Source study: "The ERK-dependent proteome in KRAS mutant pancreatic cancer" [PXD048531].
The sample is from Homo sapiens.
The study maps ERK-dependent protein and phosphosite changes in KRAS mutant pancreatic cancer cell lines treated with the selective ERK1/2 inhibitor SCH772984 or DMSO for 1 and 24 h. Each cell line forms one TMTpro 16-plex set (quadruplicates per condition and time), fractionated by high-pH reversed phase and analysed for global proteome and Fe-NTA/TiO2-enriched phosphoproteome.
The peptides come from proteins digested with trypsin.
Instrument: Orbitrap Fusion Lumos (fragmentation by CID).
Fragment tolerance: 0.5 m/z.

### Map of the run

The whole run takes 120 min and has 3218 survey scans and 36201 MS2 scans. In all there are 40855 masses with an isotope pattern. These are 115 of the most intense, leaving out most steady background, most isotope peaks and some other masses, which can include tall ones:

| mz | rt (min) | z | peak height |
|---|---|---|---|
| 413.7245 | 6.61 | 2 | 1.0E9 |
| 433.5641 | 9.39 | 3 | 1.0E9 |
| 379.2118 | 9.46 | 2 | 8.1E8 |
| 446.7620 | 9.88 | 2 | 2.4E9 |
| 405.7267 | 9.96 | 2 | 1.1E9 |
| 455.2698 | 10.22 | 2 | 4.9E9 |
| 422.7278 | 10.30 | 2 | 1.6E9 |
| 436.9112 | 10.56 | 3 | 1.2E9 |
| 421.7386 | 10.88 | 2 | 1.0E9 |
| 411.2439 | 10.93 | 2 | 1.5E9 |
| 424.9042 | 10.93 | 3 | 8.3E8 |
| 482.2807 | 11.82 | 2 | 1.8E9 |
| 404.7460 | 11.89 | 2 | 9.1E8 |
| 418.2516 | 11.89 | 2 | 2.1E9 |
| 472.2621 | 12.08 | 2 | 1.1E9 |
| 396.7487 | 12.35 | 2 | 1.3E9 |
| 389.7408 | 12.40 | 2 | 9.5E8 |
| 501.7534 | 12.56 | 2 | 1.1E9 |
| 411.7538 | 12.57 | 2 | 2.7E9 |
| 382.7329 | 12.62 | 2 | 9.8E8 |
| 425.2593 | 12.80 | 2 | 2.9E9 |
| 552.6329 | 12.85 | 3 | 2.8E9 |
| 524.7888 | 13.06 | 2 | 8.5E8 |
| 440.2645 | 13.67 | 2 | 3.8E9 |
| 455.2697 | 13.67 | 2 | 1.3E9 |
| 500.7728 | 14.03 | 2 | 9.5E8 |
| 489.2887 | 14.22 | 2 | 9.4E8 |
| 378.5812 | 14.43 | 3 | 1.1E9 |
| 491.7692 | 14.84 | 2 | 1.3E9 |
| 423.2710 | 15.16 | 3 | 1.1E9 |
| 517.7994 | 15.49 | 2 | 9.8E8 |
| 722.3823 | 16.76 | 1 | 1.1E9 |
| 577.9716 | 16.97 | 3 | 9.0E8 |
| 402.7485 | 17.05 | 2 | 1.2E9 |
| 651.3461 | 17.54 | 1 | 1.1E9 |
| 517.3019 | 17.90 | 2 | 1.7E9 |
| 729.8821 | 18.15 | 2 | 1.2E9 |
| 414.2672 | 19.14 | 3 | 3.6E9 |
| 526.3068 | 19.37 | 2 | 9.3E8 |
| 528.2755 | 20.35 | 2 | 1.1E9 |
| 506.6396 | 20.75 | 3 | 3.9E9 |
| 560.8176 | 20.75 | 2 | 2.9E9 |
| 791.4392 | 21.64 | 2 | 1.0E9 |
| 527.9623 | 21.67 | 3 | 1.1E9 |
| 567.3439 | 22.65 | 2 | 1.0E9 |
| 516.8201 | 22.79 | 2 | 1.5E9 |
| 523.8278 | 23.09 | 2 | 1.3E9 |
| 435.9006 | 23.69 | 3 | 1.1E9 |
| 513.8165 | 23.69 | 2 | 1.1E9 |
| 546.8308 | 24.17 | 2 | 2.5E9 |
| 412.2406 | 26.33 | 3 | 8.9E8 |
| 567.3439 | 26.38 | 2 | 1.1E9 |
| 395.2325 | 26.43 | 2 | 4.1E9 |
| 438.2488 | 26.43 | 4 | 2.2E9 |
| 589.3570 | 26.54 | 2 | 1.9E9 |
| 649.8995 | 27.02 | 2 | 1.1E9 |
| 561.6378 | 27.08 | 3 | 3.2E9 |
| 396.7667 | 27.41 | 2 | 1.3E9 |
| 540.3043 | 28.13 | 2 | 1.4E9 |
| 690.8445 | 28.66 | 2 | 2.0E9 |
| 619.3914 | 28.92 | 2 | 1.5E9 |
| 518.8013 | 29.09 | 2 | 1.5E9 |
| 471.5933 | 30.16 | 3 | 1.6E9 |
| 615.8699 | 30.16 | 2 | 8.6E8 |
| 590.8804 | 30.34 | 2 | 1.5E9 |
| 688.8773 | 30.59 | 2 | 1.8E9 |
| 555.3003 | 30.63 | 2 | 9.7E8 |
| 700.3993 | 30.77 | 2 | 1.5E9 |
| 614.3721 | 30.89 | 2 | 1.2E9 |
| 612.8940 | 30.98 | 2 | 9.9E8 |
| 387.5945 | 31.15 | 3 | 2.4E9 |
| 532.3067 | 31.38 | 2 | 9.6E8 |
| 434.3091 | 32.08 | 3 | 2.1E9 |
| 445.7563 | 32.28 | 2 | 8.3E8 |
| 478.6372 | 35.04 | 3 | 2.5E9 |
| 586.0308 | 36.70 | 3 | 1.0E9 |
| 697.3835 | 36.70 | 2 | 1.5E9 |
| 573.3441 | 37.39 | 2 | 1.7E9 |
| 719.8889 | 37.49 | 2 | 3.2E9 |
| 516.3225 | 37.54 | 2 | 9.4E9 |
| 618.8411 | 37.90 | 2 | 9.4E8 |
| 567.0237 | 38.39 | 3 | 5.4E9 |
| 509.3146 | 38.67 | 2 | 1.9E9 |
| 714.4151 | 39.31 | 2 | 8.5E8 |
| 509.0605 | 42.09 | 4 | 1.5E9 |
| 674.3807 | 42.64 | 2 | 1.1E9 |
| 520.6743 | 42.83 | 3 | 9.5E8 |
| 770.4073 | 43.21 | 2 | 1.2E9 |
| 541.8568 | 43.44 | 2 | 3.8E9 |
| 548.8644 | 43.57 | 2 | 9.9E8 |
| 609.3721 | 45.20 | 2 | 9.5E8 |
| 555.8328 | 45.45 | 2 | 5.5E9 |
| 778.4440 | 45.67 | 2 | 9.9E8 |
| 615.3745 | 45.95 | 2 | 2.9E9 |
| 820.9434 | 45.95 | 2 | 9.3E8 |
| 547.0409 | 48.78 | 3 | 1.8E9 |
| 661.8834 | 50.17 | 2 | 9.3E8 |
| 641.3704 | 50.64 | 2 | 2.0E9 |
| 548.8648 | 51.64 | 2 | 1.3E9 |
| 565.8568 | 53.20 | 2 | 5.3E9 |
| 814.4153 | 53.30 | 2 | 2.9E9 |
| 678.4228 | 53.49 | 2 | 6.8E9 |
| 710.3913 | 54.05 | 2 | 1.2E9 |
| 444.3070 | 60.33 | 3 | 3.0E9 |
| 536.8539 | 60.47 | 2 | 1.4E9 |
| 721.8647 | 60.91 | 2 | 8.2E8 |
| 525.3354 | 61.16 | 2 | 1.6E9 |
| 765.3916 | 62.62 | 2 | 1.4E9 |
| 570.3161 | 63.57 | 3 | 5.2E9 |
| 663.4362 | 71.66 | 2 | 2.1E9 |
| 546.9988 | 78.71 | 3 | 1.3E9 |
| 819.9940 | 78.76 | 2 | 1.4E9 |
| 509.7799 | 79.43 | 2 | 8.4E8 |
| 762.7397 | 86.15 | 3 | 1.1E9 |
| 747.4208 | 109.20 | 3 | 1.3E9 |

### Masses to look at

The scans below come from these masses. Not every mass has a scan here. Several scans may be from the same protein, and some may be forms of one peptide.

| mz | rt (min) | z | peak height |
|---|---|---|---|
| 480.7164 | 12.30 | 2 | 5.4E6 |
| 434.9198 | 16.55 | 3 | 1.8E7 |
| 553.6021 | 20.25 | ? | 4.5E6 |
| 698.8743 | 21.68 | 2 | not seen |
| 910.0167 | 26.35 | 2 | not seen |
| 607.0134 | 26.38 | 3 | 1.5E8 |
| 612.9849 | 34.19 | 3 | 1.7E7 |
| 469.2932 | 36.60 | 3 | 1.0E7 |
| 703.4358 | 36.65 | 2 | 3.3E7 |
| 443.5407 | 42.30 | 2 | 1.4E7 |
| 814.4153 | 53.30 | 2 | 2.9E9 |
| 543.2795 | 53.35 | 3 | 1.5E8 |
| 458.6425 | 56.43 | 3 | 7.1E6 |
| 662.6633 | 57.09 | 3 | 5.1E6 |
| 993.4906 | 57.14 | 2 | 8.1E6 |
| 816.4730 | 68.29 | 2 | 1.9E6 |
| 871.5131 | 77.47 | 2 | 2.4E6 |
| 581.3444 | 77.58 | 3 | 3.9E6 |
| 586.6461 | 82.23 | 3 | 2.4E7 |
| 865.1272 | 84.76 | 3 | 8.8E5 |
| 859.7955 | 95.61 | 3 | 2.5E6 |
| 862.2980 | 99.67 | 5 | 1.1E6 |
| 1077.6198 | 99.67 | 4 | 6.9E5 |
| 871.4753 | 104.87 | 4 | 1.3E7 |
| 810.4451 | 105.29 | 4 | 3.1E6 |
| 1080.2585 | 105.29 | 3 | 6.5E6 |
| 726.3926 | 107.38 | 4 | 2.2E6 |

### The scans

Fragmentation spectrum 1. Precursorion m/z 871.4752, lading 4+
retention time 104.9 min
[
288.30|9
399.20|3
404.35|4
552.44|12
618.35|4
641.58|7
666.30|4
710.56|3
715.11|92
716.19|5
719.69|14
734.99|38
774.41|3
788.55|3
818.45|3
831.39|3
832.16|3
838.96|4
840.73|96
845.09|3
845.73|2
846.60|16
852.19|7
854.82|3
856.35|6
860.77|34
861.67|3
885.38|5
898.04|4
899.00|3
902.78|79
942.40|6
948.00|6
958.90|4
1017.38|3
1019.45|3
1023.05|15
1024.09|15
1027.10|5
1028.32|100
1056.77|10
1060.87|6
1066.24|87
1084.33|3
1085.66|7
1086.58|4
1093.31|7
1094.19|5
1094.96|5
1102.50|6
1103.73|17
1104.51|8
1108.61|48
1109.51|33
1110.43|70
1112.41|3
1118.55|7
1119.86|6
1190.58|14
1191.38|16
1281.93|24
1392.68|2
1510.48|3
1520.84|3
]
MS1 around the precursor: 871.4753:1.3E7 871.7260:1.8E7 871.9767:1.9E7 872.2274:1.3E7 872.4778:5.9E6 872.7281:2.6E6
Shortlist: {"[+304.2071]-VLTLSERPLDFLDLERPPTTPQNEEIR": "firm"}
Source protein: Mitochondrial fission factor (MFF, Q9GZY8)
Peaks accounted for:
y2	288.30
b1	404.35
b7^2+	552.44
b3	618.35
y11^2+	641.58
b10^2+	715.11
y12^2+	719.69
b16^3+	734.99
b5	818.45
y14^2+	840.73
b12^2+	845.09
y21^3+	846.60
y7	885.38
y15^2+	898.04
b13^2+	902.78
b24^3+	1023.05
y17^2+	1028.32
b25^3+	1066.24
b7	1103.73
y20^2+ or b18-17^2+	1190.58
y11	1281.93

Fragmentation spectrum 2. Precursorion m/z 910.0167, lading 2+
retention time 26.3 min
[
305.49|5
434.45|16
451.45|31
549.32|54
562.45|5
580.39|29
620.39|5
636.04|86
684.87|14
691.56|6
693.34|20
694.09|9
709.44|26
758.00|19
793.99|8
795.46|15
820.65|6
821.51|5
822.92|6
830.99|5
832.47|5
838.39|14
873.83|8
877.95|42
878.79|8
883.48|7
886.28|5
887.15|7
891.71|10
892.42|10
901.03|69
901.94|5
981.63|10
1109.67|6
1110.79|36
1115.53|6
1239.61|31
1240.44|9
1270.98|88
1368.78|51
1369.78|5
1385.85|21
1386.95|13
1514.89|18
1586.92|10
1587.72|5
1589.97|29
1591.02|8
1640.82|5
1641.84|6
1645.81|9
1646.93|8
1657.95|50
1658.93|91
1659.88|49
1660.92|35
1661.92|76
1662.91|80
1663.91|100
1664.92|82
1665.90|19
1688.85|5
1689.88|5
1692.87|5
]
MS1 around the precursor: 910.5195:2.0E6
Shortlist: {"[+304.2071]-EDK[+304.2071]EEEK[+304.2071]": "firm"}
Source protein: Heat shock protein HSP 90-alpha (HSP90AA1, P07900) (or a close relative)
Peaks accounted for:
b1 or y1-17	434.45
y1	451.45
b2	549.32
y2-18	562.45
y2	580.39
b5^2+	620.39
y5^2+	636.04
y3-18	691.56
y6^2+	693.34
y3	709.44
y4	838.39
precursor-18^2+	901.03
b3	981.63
b4	1110.79
b5	1239.61
b5 13C	1240.44
y5	1270.98
b6	1368.78
b6 13C	1369.78
y6	1385.85
y6 13C	1386.95

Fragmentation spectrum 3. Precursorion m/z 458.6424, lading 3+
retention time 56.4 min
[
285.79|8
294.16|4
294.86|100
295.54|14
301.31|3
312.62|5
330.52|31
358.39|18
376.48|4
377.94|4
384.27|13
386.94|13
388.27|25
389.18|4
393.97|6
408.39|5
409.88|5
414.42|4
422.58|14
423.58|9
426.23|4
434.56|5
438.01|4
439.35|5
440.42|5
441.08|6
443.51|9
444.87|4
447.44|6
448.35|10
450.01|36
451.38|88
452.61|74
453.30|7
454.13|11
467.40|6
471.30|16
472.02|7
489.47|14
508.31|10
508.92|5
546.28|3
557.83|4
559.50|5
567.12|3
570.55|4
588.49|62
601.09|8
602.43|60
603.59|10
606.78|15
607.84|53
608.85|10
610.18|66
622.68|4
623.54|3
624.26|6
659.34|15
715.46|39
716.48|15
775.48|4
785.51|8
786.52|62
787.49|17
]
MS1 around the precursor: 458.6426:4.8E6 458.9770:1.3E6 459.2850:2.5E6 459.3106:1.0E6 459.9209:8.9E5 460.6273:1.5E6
Shortlist: {"[+304.2071]-ALLLAHK[+304.2071]": "firm"}
Source protein: Protein timeless homolog (TIMELESS, Q9UNS1)
Peaks accounted for:
y2^2+	294.86
b4^2+	358.39
y4^2+	386.94
y5^2+	443.51
y1	451.38
b2-18	471.30
b2	489.47
y2	588.49
b3	602.43
b3 13C	603.59
y3	659.34
b4	715.46
b4 13C	716.48
b5	786.52
b5 13C	787.49

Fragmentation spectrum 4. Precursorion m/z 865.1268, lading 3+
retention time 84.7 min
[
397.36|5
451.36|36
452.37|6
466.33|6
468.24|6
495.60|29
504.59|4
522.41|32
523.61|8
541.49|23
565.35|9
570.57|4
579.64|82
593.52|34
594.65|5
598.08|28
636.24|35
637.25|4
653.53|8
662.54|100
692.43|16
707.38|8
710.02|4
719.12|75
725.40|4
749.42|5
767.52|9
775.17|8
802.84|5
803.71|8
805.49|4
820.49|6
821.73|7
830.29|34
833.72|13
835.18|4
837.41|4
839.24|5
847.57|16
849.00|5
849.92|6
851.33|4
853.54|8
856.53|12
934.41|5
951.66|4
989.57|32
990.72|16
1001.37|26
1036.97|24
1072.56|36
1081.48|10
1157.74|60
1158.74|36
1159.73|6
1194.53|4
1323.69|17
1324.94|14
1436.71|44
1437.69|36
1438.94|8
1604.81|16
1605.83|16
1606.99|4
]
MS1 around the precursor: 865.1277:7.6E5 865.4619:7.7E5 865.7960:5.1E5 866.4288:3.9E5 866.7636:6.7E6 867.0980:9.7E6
Shortlist: {"[+304.2071]-QQDEEM[+15.9949]LELPAPAEVAAK[+304.2071]": "firm"}
Source protein: DNA mismatch repair protein Mlh1 (MLH1, P40692)
Peaks accounted for:
y1	451.36
y1 13C	452.37
y7^2+	495.60
y2	522.41
b6^2+	541.49
y9-18^2+	570.57
y9^2+	579.64
y3	593.52
y3 13C	594.65
b7^2+	598.08
y10^2+	636.24
b8^2+	662.54
y4	692.43
b9-18^2+	710.02
b9^2+	719.12
b10^2+	767.52
b11^2+	802.84
b4	805.49
y13^2+	830.29
b5	934.41
b14^2+	951.66
y7	989.57
y7 13C	990.72
b15^2+	1001.37
b16^2+	1036.97
b6	1081.48
y9	1157.74
y9 13C	1158.74
b7	1194.53
b8	1323.69
b9	1436.71
b9 13C	1437.69
b11	1604.81
b11 13C	1605.83

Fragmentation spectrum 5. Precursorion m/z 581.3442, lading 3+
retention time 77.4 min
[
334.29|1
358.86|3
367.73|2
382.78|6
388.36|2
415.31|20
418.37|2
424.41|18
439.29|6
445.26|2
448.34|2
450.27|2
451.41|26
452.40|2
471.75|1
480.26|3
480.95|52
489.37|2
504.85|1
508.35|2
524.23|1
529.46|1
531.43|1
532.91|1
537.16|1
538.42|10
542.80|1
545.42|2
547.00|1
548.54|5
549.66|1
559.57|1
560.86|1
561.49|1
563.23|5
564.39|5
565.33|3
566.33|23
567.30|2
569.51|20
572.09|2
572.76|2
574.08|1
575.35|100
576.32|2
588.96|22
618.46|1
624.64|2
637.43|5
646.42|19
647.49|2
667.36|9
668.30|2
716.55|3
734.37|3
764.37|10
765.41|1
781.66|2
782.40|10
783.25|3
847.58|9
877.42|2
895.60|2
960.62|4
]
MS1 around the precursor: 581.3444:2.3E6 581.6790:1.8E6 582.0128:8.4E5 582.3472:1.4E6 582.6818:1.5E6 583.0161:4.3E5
Shortlist: {"[+304.2071]-LASASLLDTDK[+304.2071]": "firm"}
Source protein: Protein AATF (AATF, Q9NY61)
Peaks accounted for:
b5-18^2+	358.86
b6-18^2+	415.31
b6^2+	424.41
y5-18^2+	439.29
y5^2+	448.34
y1	451.41
y1 13C	452.40
b7^2+	480.95
b2	489.37
b8^2+	538.42
y2	566.33
y2 13C	567.30
precursor-18^3+	575.35
b9^2+	588.96
b10-18^2+	637.43
b10^2+	646.42
y3	667.36
y3 13C	668.30
b5	734.37
y4-18	764.37
y4-18 13C	765.41
y4	782.40
y4 13C	783.25
b6	847.58
b7	960.62

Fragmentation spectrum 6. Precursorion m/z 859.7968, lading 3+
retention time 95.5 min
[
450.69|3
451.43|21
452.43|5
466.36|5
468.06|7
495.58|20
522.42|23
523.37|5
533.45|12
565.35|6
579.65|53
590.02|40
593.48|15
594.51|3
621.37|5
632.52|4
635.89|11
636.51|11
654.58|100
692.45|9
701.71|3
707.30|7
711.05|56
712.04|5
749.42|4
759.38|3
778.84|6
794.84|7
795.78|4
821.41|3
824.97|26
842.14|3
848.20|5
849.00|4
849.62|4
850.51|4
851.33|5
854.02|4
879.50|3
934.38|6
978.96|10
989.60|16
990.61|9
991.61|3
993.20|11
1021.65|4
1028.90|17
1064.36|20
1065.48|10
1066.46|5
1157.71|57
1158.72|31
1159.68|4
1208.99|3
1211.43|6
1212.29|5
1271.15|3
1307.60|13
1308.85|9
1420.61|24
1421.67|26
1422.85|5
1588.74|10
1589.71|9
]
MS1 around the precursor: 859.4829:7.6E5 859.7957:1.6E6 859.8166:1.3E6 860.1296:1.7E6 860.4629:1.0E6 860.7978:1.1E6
Compared with scan 4, this peptide measures about 15.99 Da lighter. The peaks in common include that scan's y2, y3, y4, y7, y7^2+, y9, y9^2+ and y10^2+. Moved by the same mass, divided by the ion's charge: that scan's b7^2+ to 590.02, b8 to 1307.60, b8^2+ to 654.58, b9 to 1420.61, b9^2+ to 711.05.
Shortlist: {"[+304.2071]-QQDEEMLELPAPAEVAAK[+304.2071]": "firm"}
Source protein: DNA mismatch repair protein Mlh1 (MLH1, P40692)
Peaks accounted for:
y1	451.43
y1 13C	452.43
y7^2+	495.58
y2	522.42
y2 13C	523.37
b6^2+ or a2	533.45
y9^2+	579.65
b7^2+	590.02
y3	593.48
y3 13C	594.51
y10^2+	635.89
b8^2+	654.58
y4	692.45
b9^2+	711.05
b10^2+	759.38
b11^2+	794.84
y5	821.41
y7	989.60
y7 13C	990.61
b15^2+	993.20
b16^2+	1028.90
b17^2+ or y17-18^2+	1064.36
y9	1157.71
y9 13C	1158.72
b8	1307.60
b9	1420.61
b9 13C	1421.67
b11	1588.74
b11 13C	1589.71

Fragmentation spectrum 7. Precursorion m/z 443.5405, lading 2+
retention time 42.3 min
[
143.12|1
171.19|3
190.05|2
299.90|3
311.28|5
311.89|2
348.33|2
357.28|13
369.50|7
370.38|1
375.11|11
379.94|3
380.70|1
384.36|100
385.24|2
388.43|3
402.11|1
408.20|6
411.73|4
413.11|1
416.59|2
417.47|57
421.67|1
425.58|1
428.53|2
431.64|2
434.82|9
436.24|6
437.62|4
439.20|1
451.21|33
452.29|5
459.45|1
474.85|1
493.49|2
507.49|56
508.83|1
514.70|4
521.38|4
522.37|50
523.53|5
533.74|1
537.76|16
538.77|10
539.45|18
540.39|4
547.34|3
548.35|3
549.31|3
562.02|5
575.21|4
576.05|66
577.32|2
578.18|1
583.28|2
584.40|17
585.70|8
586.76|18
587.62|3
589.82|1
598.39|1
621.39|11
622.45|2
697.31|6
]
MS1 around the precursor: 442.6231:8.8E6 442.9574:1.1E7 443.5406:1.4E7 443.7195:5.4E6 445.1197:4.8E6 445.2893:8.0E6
Shortlist: no reliable match

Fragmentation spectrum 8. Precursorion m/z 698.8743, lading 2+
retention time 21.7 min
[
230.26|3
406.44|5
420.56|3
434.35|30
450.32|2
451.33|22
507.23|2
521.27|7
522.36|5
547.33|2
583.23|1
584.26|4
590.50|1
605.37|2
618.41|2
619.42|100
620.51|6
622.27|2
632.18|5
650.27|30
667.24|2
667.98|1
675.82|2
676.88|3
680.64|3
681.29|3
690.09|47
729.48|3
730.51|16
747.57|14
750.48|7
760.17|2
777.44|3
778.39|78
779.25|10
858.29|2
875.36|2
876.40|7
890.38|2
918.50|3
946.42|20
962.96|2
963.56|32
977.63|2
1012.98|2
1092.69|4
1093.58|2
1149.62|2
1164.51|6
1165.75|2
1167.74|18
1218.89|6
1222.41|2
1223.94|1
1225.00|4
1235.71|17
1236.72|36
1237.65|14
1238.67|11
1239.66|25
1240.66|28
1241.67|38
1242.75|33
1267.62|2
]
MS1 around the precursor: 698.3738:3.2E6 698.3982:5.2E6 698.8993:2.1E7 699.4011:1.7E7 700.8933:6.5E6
Shortlist: {"[+304.2071]-LDGSTPAFER": "good"}
Source protein: Helicase ARIP4 (RAD54L2, Q9Y4B4)
Peaks accounted for:
y3	451.33
y5	619.42
y5 13C	620.51
precursor-18^2+	690.09
a5	750.48
b5	778.39
b5 13C	779.25
b6	875.36
a7	918.50
b7	946.42

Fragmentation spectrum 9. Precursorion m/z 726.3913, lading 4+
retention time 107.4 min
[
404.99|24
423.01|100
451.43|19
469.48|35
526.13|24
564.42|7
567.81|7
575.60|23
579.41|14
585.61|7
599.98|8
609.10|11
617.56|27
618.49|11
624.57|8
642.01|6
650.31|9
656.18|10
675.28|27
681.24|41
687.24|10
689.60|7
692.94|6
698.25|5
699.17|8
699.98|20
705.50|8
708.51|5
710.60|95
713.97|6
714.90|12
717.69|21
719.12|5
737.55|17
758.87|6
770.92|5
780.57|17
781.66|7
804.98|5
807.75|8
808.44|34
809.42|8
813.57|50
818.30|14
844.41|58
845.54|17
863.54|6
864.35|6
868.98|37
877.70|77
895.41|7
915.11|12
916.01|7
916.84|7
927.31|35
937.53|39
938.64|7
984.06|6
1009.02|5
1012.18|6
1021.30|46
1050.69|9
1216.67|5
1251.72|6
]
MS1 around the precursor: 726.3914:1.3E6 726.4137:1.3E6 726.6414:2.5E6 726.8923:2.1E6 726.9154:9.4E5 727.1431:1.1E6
Shortlist: {"[+304.2071]-FATLAELVQYYM[+15.9949]EHHGQLK[+304.2071]": "firm"}
Source protein: Tyrosine-protein phosphatase non-receptor type 11 (PTPN11, Q06124)
Peaks accounted for:
b5^2+	404.99
y1	451.43
b6^2+	469.48
y2	564.42
b8^2+	575.60
b3	624.57
y8^2+ or y13-18^3+	650.31
y13^3+	656.18
y14^3+	699.17
b4	737.55
a5 or b17^3+	780.57
b5	808.44
b5 13C	809.42
y10^2+	813.57
y11^2+	877.70
y12^2+	927.31
b6	937.53
b6 13C	938.64
b14^2+	1009.02
b7	1050.69

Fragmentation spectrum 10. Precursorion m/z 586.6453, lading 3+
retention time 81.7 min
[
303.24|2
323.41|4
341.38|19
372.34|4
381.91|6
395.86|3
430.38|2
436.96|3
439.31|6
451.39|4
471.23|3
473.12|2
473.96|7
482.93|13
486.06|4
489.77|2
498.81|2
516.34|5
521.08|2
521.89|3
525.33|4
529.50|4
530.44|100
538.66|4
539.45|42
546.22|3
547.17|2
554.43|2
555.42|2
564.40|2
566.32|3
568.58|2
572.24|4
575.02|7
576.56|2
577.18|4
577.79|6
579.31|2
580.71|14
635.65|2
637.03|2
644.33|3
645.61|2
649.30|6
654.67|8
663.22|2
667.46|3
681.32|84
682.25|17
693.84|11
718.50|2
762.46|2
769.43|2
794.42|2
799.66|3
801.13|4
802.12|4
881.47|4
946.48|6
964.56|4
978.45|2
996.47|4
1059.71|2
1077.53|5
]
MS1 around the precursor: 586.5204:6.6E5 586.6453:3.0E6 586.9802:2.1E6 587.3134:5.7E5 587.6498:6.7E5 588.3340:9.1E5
Shortlist: {"[+304.2071]-ETNLDSLPLVDTH": "firm"}
Source protein: Vimentin (VIM, P08670)
Peaks accounted for:
y6^2+	341.38
y4	471.23
b6^2+	482.93
y9^2+	498.81
b7-18^2+	530.44
b7^2+	539.45
y5-18	566.32
precursor-18^3+	580.71
b9^2+	644.33
b3	649.30
y6	681.32
y6 13C	682.25
b10^2+	693.84
y7	794.42
y8	881.47
b6-18	946.48
b6	964.56
y9	996.47
b7	1077.53

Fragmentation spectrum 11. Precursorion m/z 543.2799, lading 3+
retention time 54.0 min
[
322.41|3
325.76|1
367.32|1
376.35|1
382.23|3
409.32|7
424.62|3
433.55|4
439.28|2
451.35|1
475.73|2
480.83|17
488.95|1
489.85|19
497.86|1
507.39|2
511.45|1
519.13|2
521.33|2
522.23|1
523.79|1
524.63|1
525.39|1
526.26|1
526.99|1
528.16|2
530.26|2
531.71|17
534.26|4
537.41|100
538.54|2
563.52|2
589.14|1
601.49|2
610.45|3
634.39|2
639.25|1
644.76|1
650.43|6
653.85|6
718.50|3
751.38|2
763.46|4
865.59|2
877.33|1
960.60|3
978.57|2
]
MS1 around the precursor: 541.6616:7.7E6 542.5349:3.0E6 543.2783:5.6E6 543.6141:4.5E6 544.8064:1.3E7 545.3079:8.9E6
Shortlist: {"[+304.2071]-EEAENTLQSFR": "firm"}
Source protein: Vimentin (VIM, P08670)
Peaks accounted for:
y2	322.41
y3	409.32
y7^2+	433.55
b5^2+	439.28
b6-18^2+	480.83
b6^2+	489.85
y4	537.41
y4 13C	538.54
b8^2+	610.45
y5	650.43
b9^2+	653.85
b10-18^2+	718.50
y6	751.38
b4	763.46
y7	865.59
b6-18	960.60

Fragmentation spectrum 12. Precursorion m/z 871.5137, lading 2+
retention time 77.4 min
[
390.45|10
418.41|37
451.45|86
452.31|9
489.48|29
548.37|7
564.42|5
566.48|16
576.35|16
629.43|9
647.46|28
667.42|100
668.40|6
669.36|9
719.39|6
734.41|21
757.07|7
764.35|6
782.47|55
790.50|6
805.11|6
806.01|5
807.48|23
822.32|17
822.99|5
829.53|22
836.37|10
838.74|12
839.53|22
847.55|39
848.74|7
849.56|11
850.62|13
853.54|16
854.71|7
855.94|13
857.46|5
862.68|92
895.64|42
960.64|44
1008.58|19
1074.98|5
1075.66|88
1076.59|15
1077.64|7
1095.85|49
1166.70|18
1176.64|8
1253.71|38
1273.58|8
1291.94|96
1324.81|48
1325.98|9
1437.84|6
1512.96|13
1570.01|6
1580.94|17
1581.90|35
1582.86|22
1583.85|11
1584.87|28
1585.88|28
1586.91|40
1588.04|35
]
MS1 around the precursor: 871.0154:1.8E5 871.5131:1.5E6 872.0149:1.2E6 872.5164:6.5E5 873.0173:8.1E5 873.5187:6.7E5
The same neutral mass as scan 5, in a different charge state and at about the same time. Recurring here: that scan's b2, b5, b6, b7, y1, y2, y3 and y4.
Shortlist: {"[+304.2071]-LASASLLDTDK[+304.2071]": "firm"}
Source protein: Protein AATF (AATF, Q9NY61)
Peaks accounted for:
a1	390.45
b1	418.41
y1	451.45
y1 13C	452.31
b2	489.48
y2	566.48
b3	576.35
b4-18	629.43
b4	647.46
y3	667.42
y3 13C	668.40
b5	734.41
y4-18	764.35
y4	782.47
b6-18	829.53
b6	847.55
b6 13C	848.74
precursor-18^2+	862.68
y5	895.64
b7	960.64
y6	1008.58
b8	1075.66
b8 13C	1076.59
y7	1095.85
y8	1166.70
b9	1176.64
y9	1253.71
y10	1324.81
y10 13C	1325.98

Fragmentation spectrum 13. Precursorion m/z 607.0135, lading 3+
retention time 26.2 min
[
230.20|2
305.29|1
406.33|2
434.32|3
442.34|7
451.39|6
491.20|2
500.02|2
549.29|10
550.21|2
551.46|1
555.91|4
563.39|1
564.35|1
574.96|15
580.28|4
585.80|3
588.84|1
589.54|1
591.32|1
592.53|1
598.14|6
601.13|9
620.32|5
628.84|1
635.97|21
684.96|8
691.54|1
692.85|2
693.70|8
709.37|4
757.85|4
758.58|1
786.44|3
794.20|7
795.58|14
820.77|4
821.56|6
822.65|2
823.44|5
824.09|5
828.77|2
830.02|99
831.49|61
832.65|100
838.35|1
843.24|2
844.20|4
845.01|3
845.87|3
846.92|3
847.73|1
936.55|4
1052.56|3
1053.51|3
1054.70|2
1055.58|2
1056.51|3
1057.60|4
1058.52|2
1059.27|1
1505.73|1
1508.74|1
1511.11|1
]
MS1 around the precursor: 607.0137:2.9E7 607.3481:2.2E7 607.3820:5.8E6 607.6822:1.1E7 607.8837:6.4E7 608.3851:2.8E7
The same neutral mass as scan 2, in a different charge state and at about the same time. Recurring here: that scan's b2, b5^2+, y1, y2, y3, y5^2+ and y6^2+.
Shortlist: {"[+304.2071]-EDK[+304.2071]EEEK[+304.2071]": "firm"}
Source protein: Heat shock protein HSP 90-alpha (HSP90AA1, P07900) (or a close relative)
Peaks accounted for:
a1	406.33
y1	451.39
b3^2+	491.20
b2	549.29
b2 13C	550.21
b4^2+	555.91
y2	580.28
precursor-18^3+	601.13
b5^2+	620.32
y5^2+	635.97
b6^2+	684.96
y6^2+	693.70
y3	709.37

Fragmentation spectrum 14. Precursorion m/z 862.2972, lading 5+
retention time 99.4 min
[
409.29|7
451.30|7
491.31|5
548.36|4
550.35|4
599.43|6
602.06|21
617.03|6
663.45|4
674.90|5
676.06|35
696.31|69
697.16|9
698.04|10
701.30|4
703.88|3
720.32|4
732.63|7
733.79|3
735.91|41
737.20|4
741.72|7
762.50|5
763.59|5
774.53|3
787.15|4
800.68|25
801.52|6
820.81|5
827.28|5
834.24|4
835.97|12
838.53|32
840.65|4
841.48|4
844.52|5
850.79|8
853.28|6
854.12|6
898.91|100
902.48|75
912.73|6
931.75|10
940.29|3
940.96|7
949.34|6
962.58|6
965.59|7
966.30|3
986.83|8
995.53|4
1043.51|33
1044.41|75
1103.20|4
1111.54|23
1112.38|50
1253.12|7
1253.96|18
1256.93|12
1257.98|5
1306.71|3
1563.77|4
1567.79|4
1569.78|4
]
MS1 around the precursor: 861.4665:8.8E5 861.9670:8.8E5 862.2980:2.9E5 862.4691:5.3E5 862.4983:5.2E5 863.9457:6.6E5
Shortlist: {"[+304.2071]-VLGK[+304.2071]PEPAAQPVPESLPGEPEILPQAPANAHLK[+304.2071]": "firm"}
Source protein: Protein AATF (AATF, Q9NY61)
Peaks accounted for:
y1	451.30
b6^2+	617.03
y10^2+	676.06
y17^3+	696.31
y11^2+	732.63
b10^2+	800.68
y21^3+	838.53
b12^2+	898.91
y14^2+	902.48
y17^2+	1043.51
b16^2+	1111.54
b19^2+	1253.12
y21^2+	1256.93

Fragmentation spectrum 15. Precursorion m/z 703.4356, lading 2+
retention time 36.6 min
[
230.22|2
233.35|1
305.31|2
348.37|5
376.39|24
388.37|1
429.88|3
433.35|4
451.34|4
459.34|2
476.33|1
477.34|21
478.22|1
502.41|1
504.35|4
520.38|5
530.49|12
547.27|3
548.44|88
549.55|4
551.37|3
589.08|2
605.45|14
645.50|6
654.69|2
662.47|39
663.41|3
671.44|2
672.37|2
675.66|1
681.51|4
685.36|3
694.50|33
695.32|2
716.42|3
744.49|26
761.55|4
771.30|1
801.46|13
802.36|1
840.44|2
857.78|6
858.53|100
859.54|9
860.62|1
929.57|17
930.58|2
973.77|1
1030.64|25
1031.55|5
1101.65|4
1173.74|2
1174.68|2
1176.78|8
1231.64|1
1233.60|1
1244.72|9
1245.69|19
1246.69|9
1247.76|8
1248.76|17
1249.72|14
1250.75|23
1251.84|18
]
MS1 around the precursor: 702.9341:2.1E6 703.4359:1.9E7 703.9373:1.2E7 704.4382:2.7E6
Shortlist: {"[+304.2071]-ATAPVGGPK[+304.2071]": "firm"}
Source protein: Aurora kinase A (AURKA, O14965)
Peaks accounted for:
a1	348.37
b1	376.39
y6^2+	429.88
y1-18	433.35
y1	451.34
b2-18	459.34
b2	477.34
b2 13C	478.22
a3	520.38
y2-18 or b3-18	530.49
y2	548.44
y2 13C	549.55
y3	605.45
y4	662.47
y4 13C	663.41
precursor-18^2+	694.50
a5	716.42
b5	744.49
y5	761.55
b6	801.46
b6 13C	802.36
b7-18	840.44
y6	858.53
y6 13C	859.54
y7	929.57
y7 13C	930.58
y8	1030.64
y8 13C	1031.55

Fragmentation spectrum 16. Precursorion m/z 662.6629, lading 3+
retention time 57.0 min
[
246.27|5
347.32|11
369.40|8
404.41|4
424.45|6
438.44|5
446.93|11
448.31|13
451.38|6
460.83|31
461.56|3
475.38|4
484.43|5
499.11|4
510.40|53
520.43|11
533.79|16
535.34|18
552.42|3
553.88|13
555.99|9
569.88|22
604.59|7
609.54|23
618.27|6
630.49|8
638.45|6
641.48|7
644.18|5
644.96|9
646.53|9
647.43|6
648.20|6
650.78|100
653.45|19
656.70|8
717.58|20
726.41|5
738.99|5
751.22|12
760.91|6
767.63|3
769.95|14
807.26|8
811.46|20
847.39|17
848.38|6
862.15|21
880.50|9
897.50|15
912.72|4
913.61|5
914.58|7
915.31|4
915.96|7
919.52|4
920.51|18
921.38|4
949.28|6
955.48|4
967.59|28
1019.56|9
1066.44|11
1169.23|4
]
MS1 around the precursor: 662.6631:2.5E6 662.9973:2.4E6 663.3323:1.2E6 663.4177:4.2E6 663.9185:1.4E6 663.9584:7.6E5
Shortlist: {"[+304.2071]-LC[+57.0215]DNIVSESESTTAR": "firm"}
Source protein: A-kinase anchor protein 13 (AKAP13, Q12802)
Peaks accounted for:
y2	246.27
y3	347.32
y4	448.31
b5^2+	460.83
y9^2+	484.43
b6^2+	510.40
y10^2+	533.79
y5	535.34
b7^2+	553.88
b8-18^2+	609.54
b10-18^2+	717.58
b10^2+	726.41
y7	751.22
b11^2+	769.95
b12-18^2+	811.46
b13-18^2+	862.15
y8	880.50
b14-18^2+	897.50
b5	920.51
b5 13C	921.38
y9	967.59
b6	1019.56
y10	1066.44

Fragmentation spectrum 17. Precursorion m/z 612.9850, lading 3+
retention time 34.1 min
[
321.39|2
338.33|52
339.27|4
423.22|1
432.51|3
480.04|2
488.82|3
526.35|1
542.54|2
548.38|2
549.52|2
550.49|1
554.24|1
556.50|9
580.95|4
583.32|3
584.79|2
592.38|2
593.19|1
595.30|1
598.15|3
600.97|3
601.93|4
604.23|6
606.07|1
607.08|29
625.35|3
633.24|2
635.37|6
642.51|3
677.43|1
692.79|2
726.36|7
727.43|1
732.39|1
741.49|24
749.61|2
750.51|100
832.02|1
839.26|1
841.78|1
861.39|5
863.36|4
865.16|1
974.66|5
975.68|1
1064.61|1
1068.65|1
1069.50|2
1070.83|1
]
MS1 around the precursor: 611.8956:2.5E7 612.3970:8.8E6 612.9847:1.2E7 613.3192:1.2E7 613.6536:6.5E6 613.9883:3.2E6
Shortlist: {"[+304.2071]-GTATPELHTATDYR": "firm"}
Source protein: A-kinase anchor protein 13 (AKAP13, Q12802)
Peaks accounted for:
y2	338.33
y7^2+	432.51
y8^2+	488.82
b8^2+	556.50
y10^2+	601.93
y5	625.35
b4	635.37
b10^2+	642.51
b11^2+	692.79
y6	726.36
y6 13C	727.43
b12-18^2+	741.49
b12^2+	750.51
b6	861.39
y7	863.36
b7	974.66
b7 13C	975.68

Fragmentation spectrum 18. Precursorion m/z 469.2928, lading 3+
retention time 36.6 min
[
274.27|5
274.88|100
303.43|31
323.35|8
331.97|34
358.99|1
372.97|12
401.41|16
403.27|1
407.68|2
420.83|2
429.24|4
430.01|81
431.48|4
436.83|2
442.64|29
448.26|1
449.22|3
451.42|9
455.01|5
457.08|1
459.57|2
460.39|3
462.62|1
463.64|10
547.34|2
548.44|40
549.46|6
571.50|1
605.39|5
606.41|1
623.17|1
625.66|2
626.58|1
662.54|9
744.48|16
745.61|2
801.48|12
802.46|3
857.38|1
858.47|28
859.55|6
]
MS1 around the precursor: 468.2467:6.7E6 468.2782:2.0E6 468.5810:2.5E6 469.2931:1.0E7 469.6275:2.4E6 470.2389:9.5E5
The same neutral mass as scan 15, in a different charge state and at about the same time. The peaks in common include that scan's b5, b6, y1, y2, y3 and y4.
Shortlist: {"[+304.2071]-ATAPVGGPK[+304.2071]": "firm"}
Source protein: Aurora kinase A (AURKA, O14965)
Peaks accounted for:
y2^2+ or b3^2+	274.88
y3^2+	303.43
b4^2+	323.35
y4^2+	331.97
b5^2+	372.97
b6^2+	401.41
y6^2+ or b7^2+	430.01
a2	449.22
y1	451.42
precursor-18^3+	463.64
y2	548.44
y2 13C	549.46
y3	605.39
y3 13C	606.41
y4	662.54
b5	744.48
b5 13C	745.61
b6	801.48
b6 13C	802.46
y6 or b7	858.47

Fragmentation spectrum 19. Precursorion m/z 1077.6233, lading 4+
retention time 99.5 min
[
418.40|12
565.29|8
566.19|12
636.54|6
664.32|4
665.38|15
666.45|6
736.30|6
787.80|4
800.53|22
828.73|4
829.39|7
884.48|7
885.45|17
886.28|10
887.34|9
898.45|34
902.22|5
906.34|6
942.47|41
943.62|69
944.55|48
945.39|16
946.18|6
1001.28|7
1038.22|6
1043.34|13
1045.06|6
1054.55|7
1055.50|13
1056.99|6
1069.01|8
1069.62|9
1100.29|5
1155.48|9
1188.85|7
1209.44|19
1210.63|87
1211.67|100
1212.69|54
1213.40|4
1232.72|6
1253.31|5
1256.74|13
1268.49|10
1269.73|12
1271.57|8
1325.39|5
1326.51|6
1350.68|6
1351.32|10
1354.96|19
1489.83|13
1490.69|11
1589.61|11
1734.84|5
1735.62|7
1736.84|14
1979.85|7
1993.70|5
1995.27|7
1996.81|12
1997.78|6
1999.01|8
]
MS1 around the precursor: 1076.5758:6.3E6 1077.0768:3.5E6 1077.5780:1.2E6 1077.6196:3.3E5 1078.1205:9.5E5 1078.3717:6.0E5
The same neutral mass as scan 14, in a different charge state and at about the same time. The peaks in common include that scan's b10^2+, b12^2+, b19^2+, y14^2+, y17^2+ and y21^2+.
Shortlist: {"[+304.2071]-VLGK[+304.2071]PEPAAQPVPESLPGEPEILPQAPANAHLK[+304.2071]": "good"}
Source protein: Protein AATF (AATF, Q9NY61)
Peaks accounted for:
b7^2+	665.38
b10^2+	800.53
b12^2+	898.45
y14^2+	902.22
y17^2+	1043.34
y7	1054.55
b15^2+	1055.50
y28^3+	1069.01
y18^2+	1100.29
b18^2+	1188.85
b6	1232.72
b19^2+	1253.31
y21^2+	1256.74
y10	1350.68
y23^2+	1354.96
y26^2+	1489.83

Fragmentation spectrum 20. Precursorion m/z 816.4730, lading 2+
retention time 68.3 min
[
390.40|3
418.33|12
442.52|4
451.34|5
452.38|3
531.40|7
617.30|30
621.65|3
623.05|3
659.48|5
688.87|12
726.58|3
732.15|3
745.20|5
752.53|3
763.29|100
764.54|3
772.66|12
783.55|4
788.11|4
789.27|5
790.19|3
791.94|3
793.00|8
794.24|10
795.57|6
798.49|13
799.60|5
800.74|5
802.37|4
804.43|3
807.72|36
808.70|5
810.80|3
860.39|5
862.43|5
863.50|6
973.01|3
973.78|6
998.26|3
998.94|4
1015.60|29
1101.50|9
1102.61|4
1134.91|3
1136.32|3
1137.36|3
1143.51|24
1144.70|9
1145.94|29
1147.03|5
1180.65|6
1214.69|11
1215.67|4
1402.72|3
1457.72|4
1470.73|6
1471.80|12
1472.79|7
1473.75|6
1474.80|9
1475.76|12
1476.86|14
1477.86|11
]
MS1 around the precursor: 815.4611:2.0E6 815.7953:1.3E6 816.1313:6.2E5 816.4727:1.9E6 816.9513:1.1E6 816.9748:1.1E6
Shortlist: {"[+304.2071]-LIQIQDNGTGIR": "firm"}
Source protein: DNA mismatch repair protein Mlh1 (MLH1, P40692)
Peaks accounted for:
a1	390.40
b1	418.33
b2	531.40
y6	617.30
b3	659.48
b4	772.66
precursor-18^2+	807.72
y8	860.39
b6	1015.60
y10	1101.50
y10 13C	1102.61
y11	1214.69
y11 13C	1215.67
b11	1457.72

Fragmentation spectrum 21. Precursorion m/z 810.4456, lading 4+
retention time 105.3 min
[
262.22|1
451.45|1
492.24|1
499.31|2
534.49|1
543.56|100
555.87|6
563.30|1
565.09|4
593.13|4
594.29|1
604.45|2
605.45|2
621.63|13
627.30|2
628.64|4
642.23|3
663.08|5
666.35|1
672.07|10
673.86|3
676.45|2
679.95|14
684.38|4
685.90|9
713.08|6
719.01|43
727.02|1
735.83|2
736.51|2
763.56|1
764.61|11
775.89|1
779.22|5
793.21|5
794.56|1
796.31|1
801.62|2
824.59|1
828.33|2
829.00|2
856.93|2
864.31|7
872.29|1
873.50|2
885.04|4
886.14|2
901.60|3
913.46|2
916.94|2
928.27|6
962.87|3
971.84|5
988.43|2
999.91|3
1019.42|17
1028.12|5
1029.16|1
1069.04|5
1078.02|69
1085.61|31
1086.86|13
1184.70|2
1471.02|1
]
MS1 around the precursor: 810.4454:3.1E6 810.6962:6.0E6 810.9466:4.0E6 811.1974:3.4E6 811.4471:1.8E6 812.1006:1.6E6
Shortlist: {"[+304.2071]-EVAPQVSLLTQGGAAQSLVPPGASLATESR": "firm"}
Source protein: A-kinase anchor protein 13 (AKAP13, Q12802)
Peaks accounted for:
y11^2+	543.56
b3	604.45
b9^2+	621.63
b10^2+	672.07
b12^2+	764.61
b15^2+	864.31
y19^2+	885.04
b17^2+	971.84
y21^2+	999.91
b18-18^2+	1019.42
b18^2+	1028.12
b19^2+	1078.02
y11	1085.61
y12	1184.70

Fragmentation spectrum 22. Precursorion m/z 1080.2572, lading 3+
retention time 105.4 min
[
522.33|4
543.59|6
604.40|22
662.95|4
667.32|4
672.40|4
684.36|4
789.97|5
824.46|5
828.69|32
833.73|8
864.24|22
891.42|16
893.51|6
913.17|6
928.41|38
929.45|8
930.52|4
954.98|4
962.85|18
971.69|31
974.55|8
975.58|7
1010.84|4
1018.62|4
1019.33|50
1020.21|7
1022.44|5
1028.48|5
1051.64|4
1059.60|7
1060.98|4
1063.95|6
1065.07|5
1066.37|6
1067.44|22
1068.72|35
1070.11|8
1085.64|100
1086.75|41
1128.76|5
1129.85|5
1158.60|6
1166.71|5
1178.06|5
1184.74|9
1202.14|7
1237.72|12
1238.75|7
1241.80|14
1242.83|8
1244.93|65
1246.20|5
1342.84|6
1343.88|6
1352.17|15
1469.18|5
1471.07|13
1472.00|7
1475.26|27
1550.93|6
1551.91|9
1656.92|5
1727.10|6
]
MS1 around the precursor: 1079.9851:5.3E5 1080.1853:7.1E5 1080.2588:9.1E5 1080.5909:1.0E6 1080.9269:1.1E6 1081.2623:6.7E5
The same neutral mass as scan 21, at another charge and at about the same time. Recurring here: that scan's b3, b15^2+, b17^2+, y11 and y12.
Shortlist: {"[+304.2071]-EVAPQVSLLTQGGAAQSLVPPGASLATESR": "good"}
Source protein: A-kinase anchor protein 13 (AKAP13, Q12802)
Peaks accounted for:
b3	604.40
b15^2+	864.24
y9	891.42
b16^2+ or b6	928.41
b17-18^2+	962.85
b17^2+	971.69
b18-18^2+	1019.33
y11-18	1067.44
b19-18^2+	1068.72
y11	1085.64
y11 13C	1086.75
b8	1128.76
y12-18	1166.71
y12	1184.74
b9	1241.80
b9 13C	1242.83
b10	1342.84
b10 13C	1343.88
b11	1471.07
b11 13C	1472.00
b15	1727.10

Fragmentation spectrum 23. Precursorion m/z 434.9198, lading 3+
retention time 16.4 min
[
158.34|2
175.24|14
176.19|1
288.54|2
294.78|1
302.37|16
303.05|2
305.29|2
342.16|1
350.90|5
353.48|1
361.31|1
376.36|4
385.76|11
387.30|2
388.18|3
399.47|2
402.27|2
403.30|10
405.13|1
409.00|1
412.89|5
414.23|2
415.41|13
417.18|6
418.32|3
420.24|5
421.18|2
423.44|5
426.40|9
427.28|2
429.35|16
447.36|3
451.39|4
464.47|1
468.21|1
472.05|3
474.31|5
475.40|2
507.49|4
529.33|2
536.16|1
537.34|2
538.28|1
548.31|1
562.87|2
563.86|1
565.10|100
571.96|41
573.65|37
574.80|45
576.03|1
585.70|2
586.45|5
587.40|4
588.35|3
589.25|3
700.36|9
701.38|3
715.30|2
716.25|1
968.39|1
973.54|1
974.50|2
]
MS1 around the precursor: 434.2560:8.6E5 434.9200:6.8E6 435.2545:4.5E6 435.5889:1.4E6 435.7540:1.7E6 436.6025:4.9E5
Shortlist: {"[+304.2071]-AARPEIADR": "firm"}
Source protein: Target of EGR1 protein 1 (TOE1, Q96GM8)
Peaks accounted for:
y1	175.24
y5^2+ or b3^2+	302.37
b1	376.36
b5^2+	415.41
b2	447.36
b6^2+	472.05
y4	474.31
y4 13C	475.40
b7^2+	507.49
b8^2+	565.10
y6 or b4	700.36

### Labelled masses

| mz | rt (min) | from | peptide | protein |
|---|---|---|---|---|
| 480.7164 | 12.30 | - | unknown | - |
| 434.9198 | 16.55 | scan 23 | [+304.2071]-AARPEIADR | TOE1 |
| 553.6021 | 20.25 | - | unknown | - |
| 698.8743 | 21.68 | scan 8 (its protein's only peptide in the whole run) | [+304.2071]-LDGSTPAFER | RAD54L2 (rests on one peptide) |
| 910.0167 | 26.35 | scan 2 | [+304.2071]-EDK[+304.2071]EEEK[+304.2071] | HSP90AA1 (or a close relative) |
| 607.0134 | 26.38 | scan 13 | [+304.2071]-EDK[+304.2071]EEEK[+304.2071] | HSP90AA1 (or a close relative) |
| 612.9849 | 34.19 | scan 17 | [+304.2071]-GTATPELHTATDYR | AKAP13 |
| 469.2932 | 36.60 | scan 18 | [+304.2071]-ATAPVGGPK[+304.2071] | AURKA |
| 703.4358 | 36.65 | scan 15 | [+304.2071]-ATAPVGGPK[+304.2071] | AURKA |
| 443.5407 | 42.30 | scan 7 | unknown | - |
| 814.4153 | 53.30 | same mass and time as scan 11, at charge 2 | [+304.2071]-EEAENTLQSFR | VIM |
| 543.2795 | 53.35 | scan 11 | [+304.2071]-EEAENTLQSFR | VIM |
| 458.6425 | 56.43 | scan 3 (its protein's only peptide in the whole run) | [+304.2071]-ALLLAHK[+304.2071] | TIMELESS (rests on one peptide) |
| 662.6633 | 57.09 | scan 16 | [+304.2071]-LC[+57.0215]DNIVSESESTTAR | AKAP13 |
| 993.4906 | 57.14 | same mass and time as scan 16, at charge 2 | [+304.2071]-LC[+57.0215]DNIVSESESTTAR | AKAP13 |
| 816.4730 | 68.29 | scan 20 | [+304.2071]-LIQIQDNGTGIR | MLH1 |
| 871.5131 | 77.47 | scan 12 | [+304.2071]-LASASLLDTDK[+304.2071] | AATF |
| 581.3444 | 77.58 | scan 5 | [+304.2071]-LASASLLDTDK[+304.2071] | AATF |
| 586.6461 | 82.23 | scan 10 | [+304.2071]-ETNLDSLPLVDTH | VIM |
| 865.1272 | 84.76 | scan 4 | [+304.2071]-QQDEEM[+15.9949]LELPAPAEVAAK[+304.2071] | MLH1 |
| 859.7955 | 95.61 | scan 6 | [+304.2071]-QQDEEMLELPAPAEVAAK[+304.2071] | MLH1 |
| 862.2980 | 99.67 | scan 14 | [+304.2071]-VLGK[+304.2071]PEPAAQPVPESLPGEPEILPQAPANAHLK[+304.2071] | AATF |
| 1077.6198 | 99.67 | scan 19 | [+304.2071]-VLGK[+304.2071]PEPAAQPVPESLPGEPEILPQAPANAHLK[+304.2071] | AATF |
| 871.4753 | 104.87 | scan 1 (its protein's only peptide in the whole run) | [+304.2071]-VLTLSERPLDFLDLERPPTTPQNEEIR | MFF (rests on one peptide) |
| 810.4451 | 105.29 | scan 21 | [+304.2071]-EVAPQVSLLTQGGAAQSLVPPGASLATESR | AKAP13 |
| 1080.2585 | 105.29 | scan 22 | [+304.2071]-EVAPQVSLLTQGGAAQSLVPPGASLATESR | AKAP13 |
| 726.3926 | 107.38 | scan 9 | [+304.2071]-FATLAELVQYYM[+15.9949]EHHGQLK[+304.2071] | PTPN11 |

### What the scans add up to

- Scans 4, 6 and 20: 2 peptides of DNA mismatch repair protein Mlh1 (MLH1, P40692). These scans cover residues 58-69 and 426-443 of its 756 residues.
- Scans 5, 12, 14 and 19: 2 peptides of Protein AATF (AATF, Q9NY61). These scans cover residues 59-69 and 419-451 of its 560 residues.
- Scans 10 and 11: 2 peptides of Vimentin (VIM, P08670). These scans cover residues 197-207 and 425-437 of its 466 residues.
- Scans 16, 17, 21 and 22: 3 peptides of A-kinase anchor protein 13 (AKAP13, Q12802). These scans cover residues 682-696, 812-825 and 1000-1029 of its 2813 residues.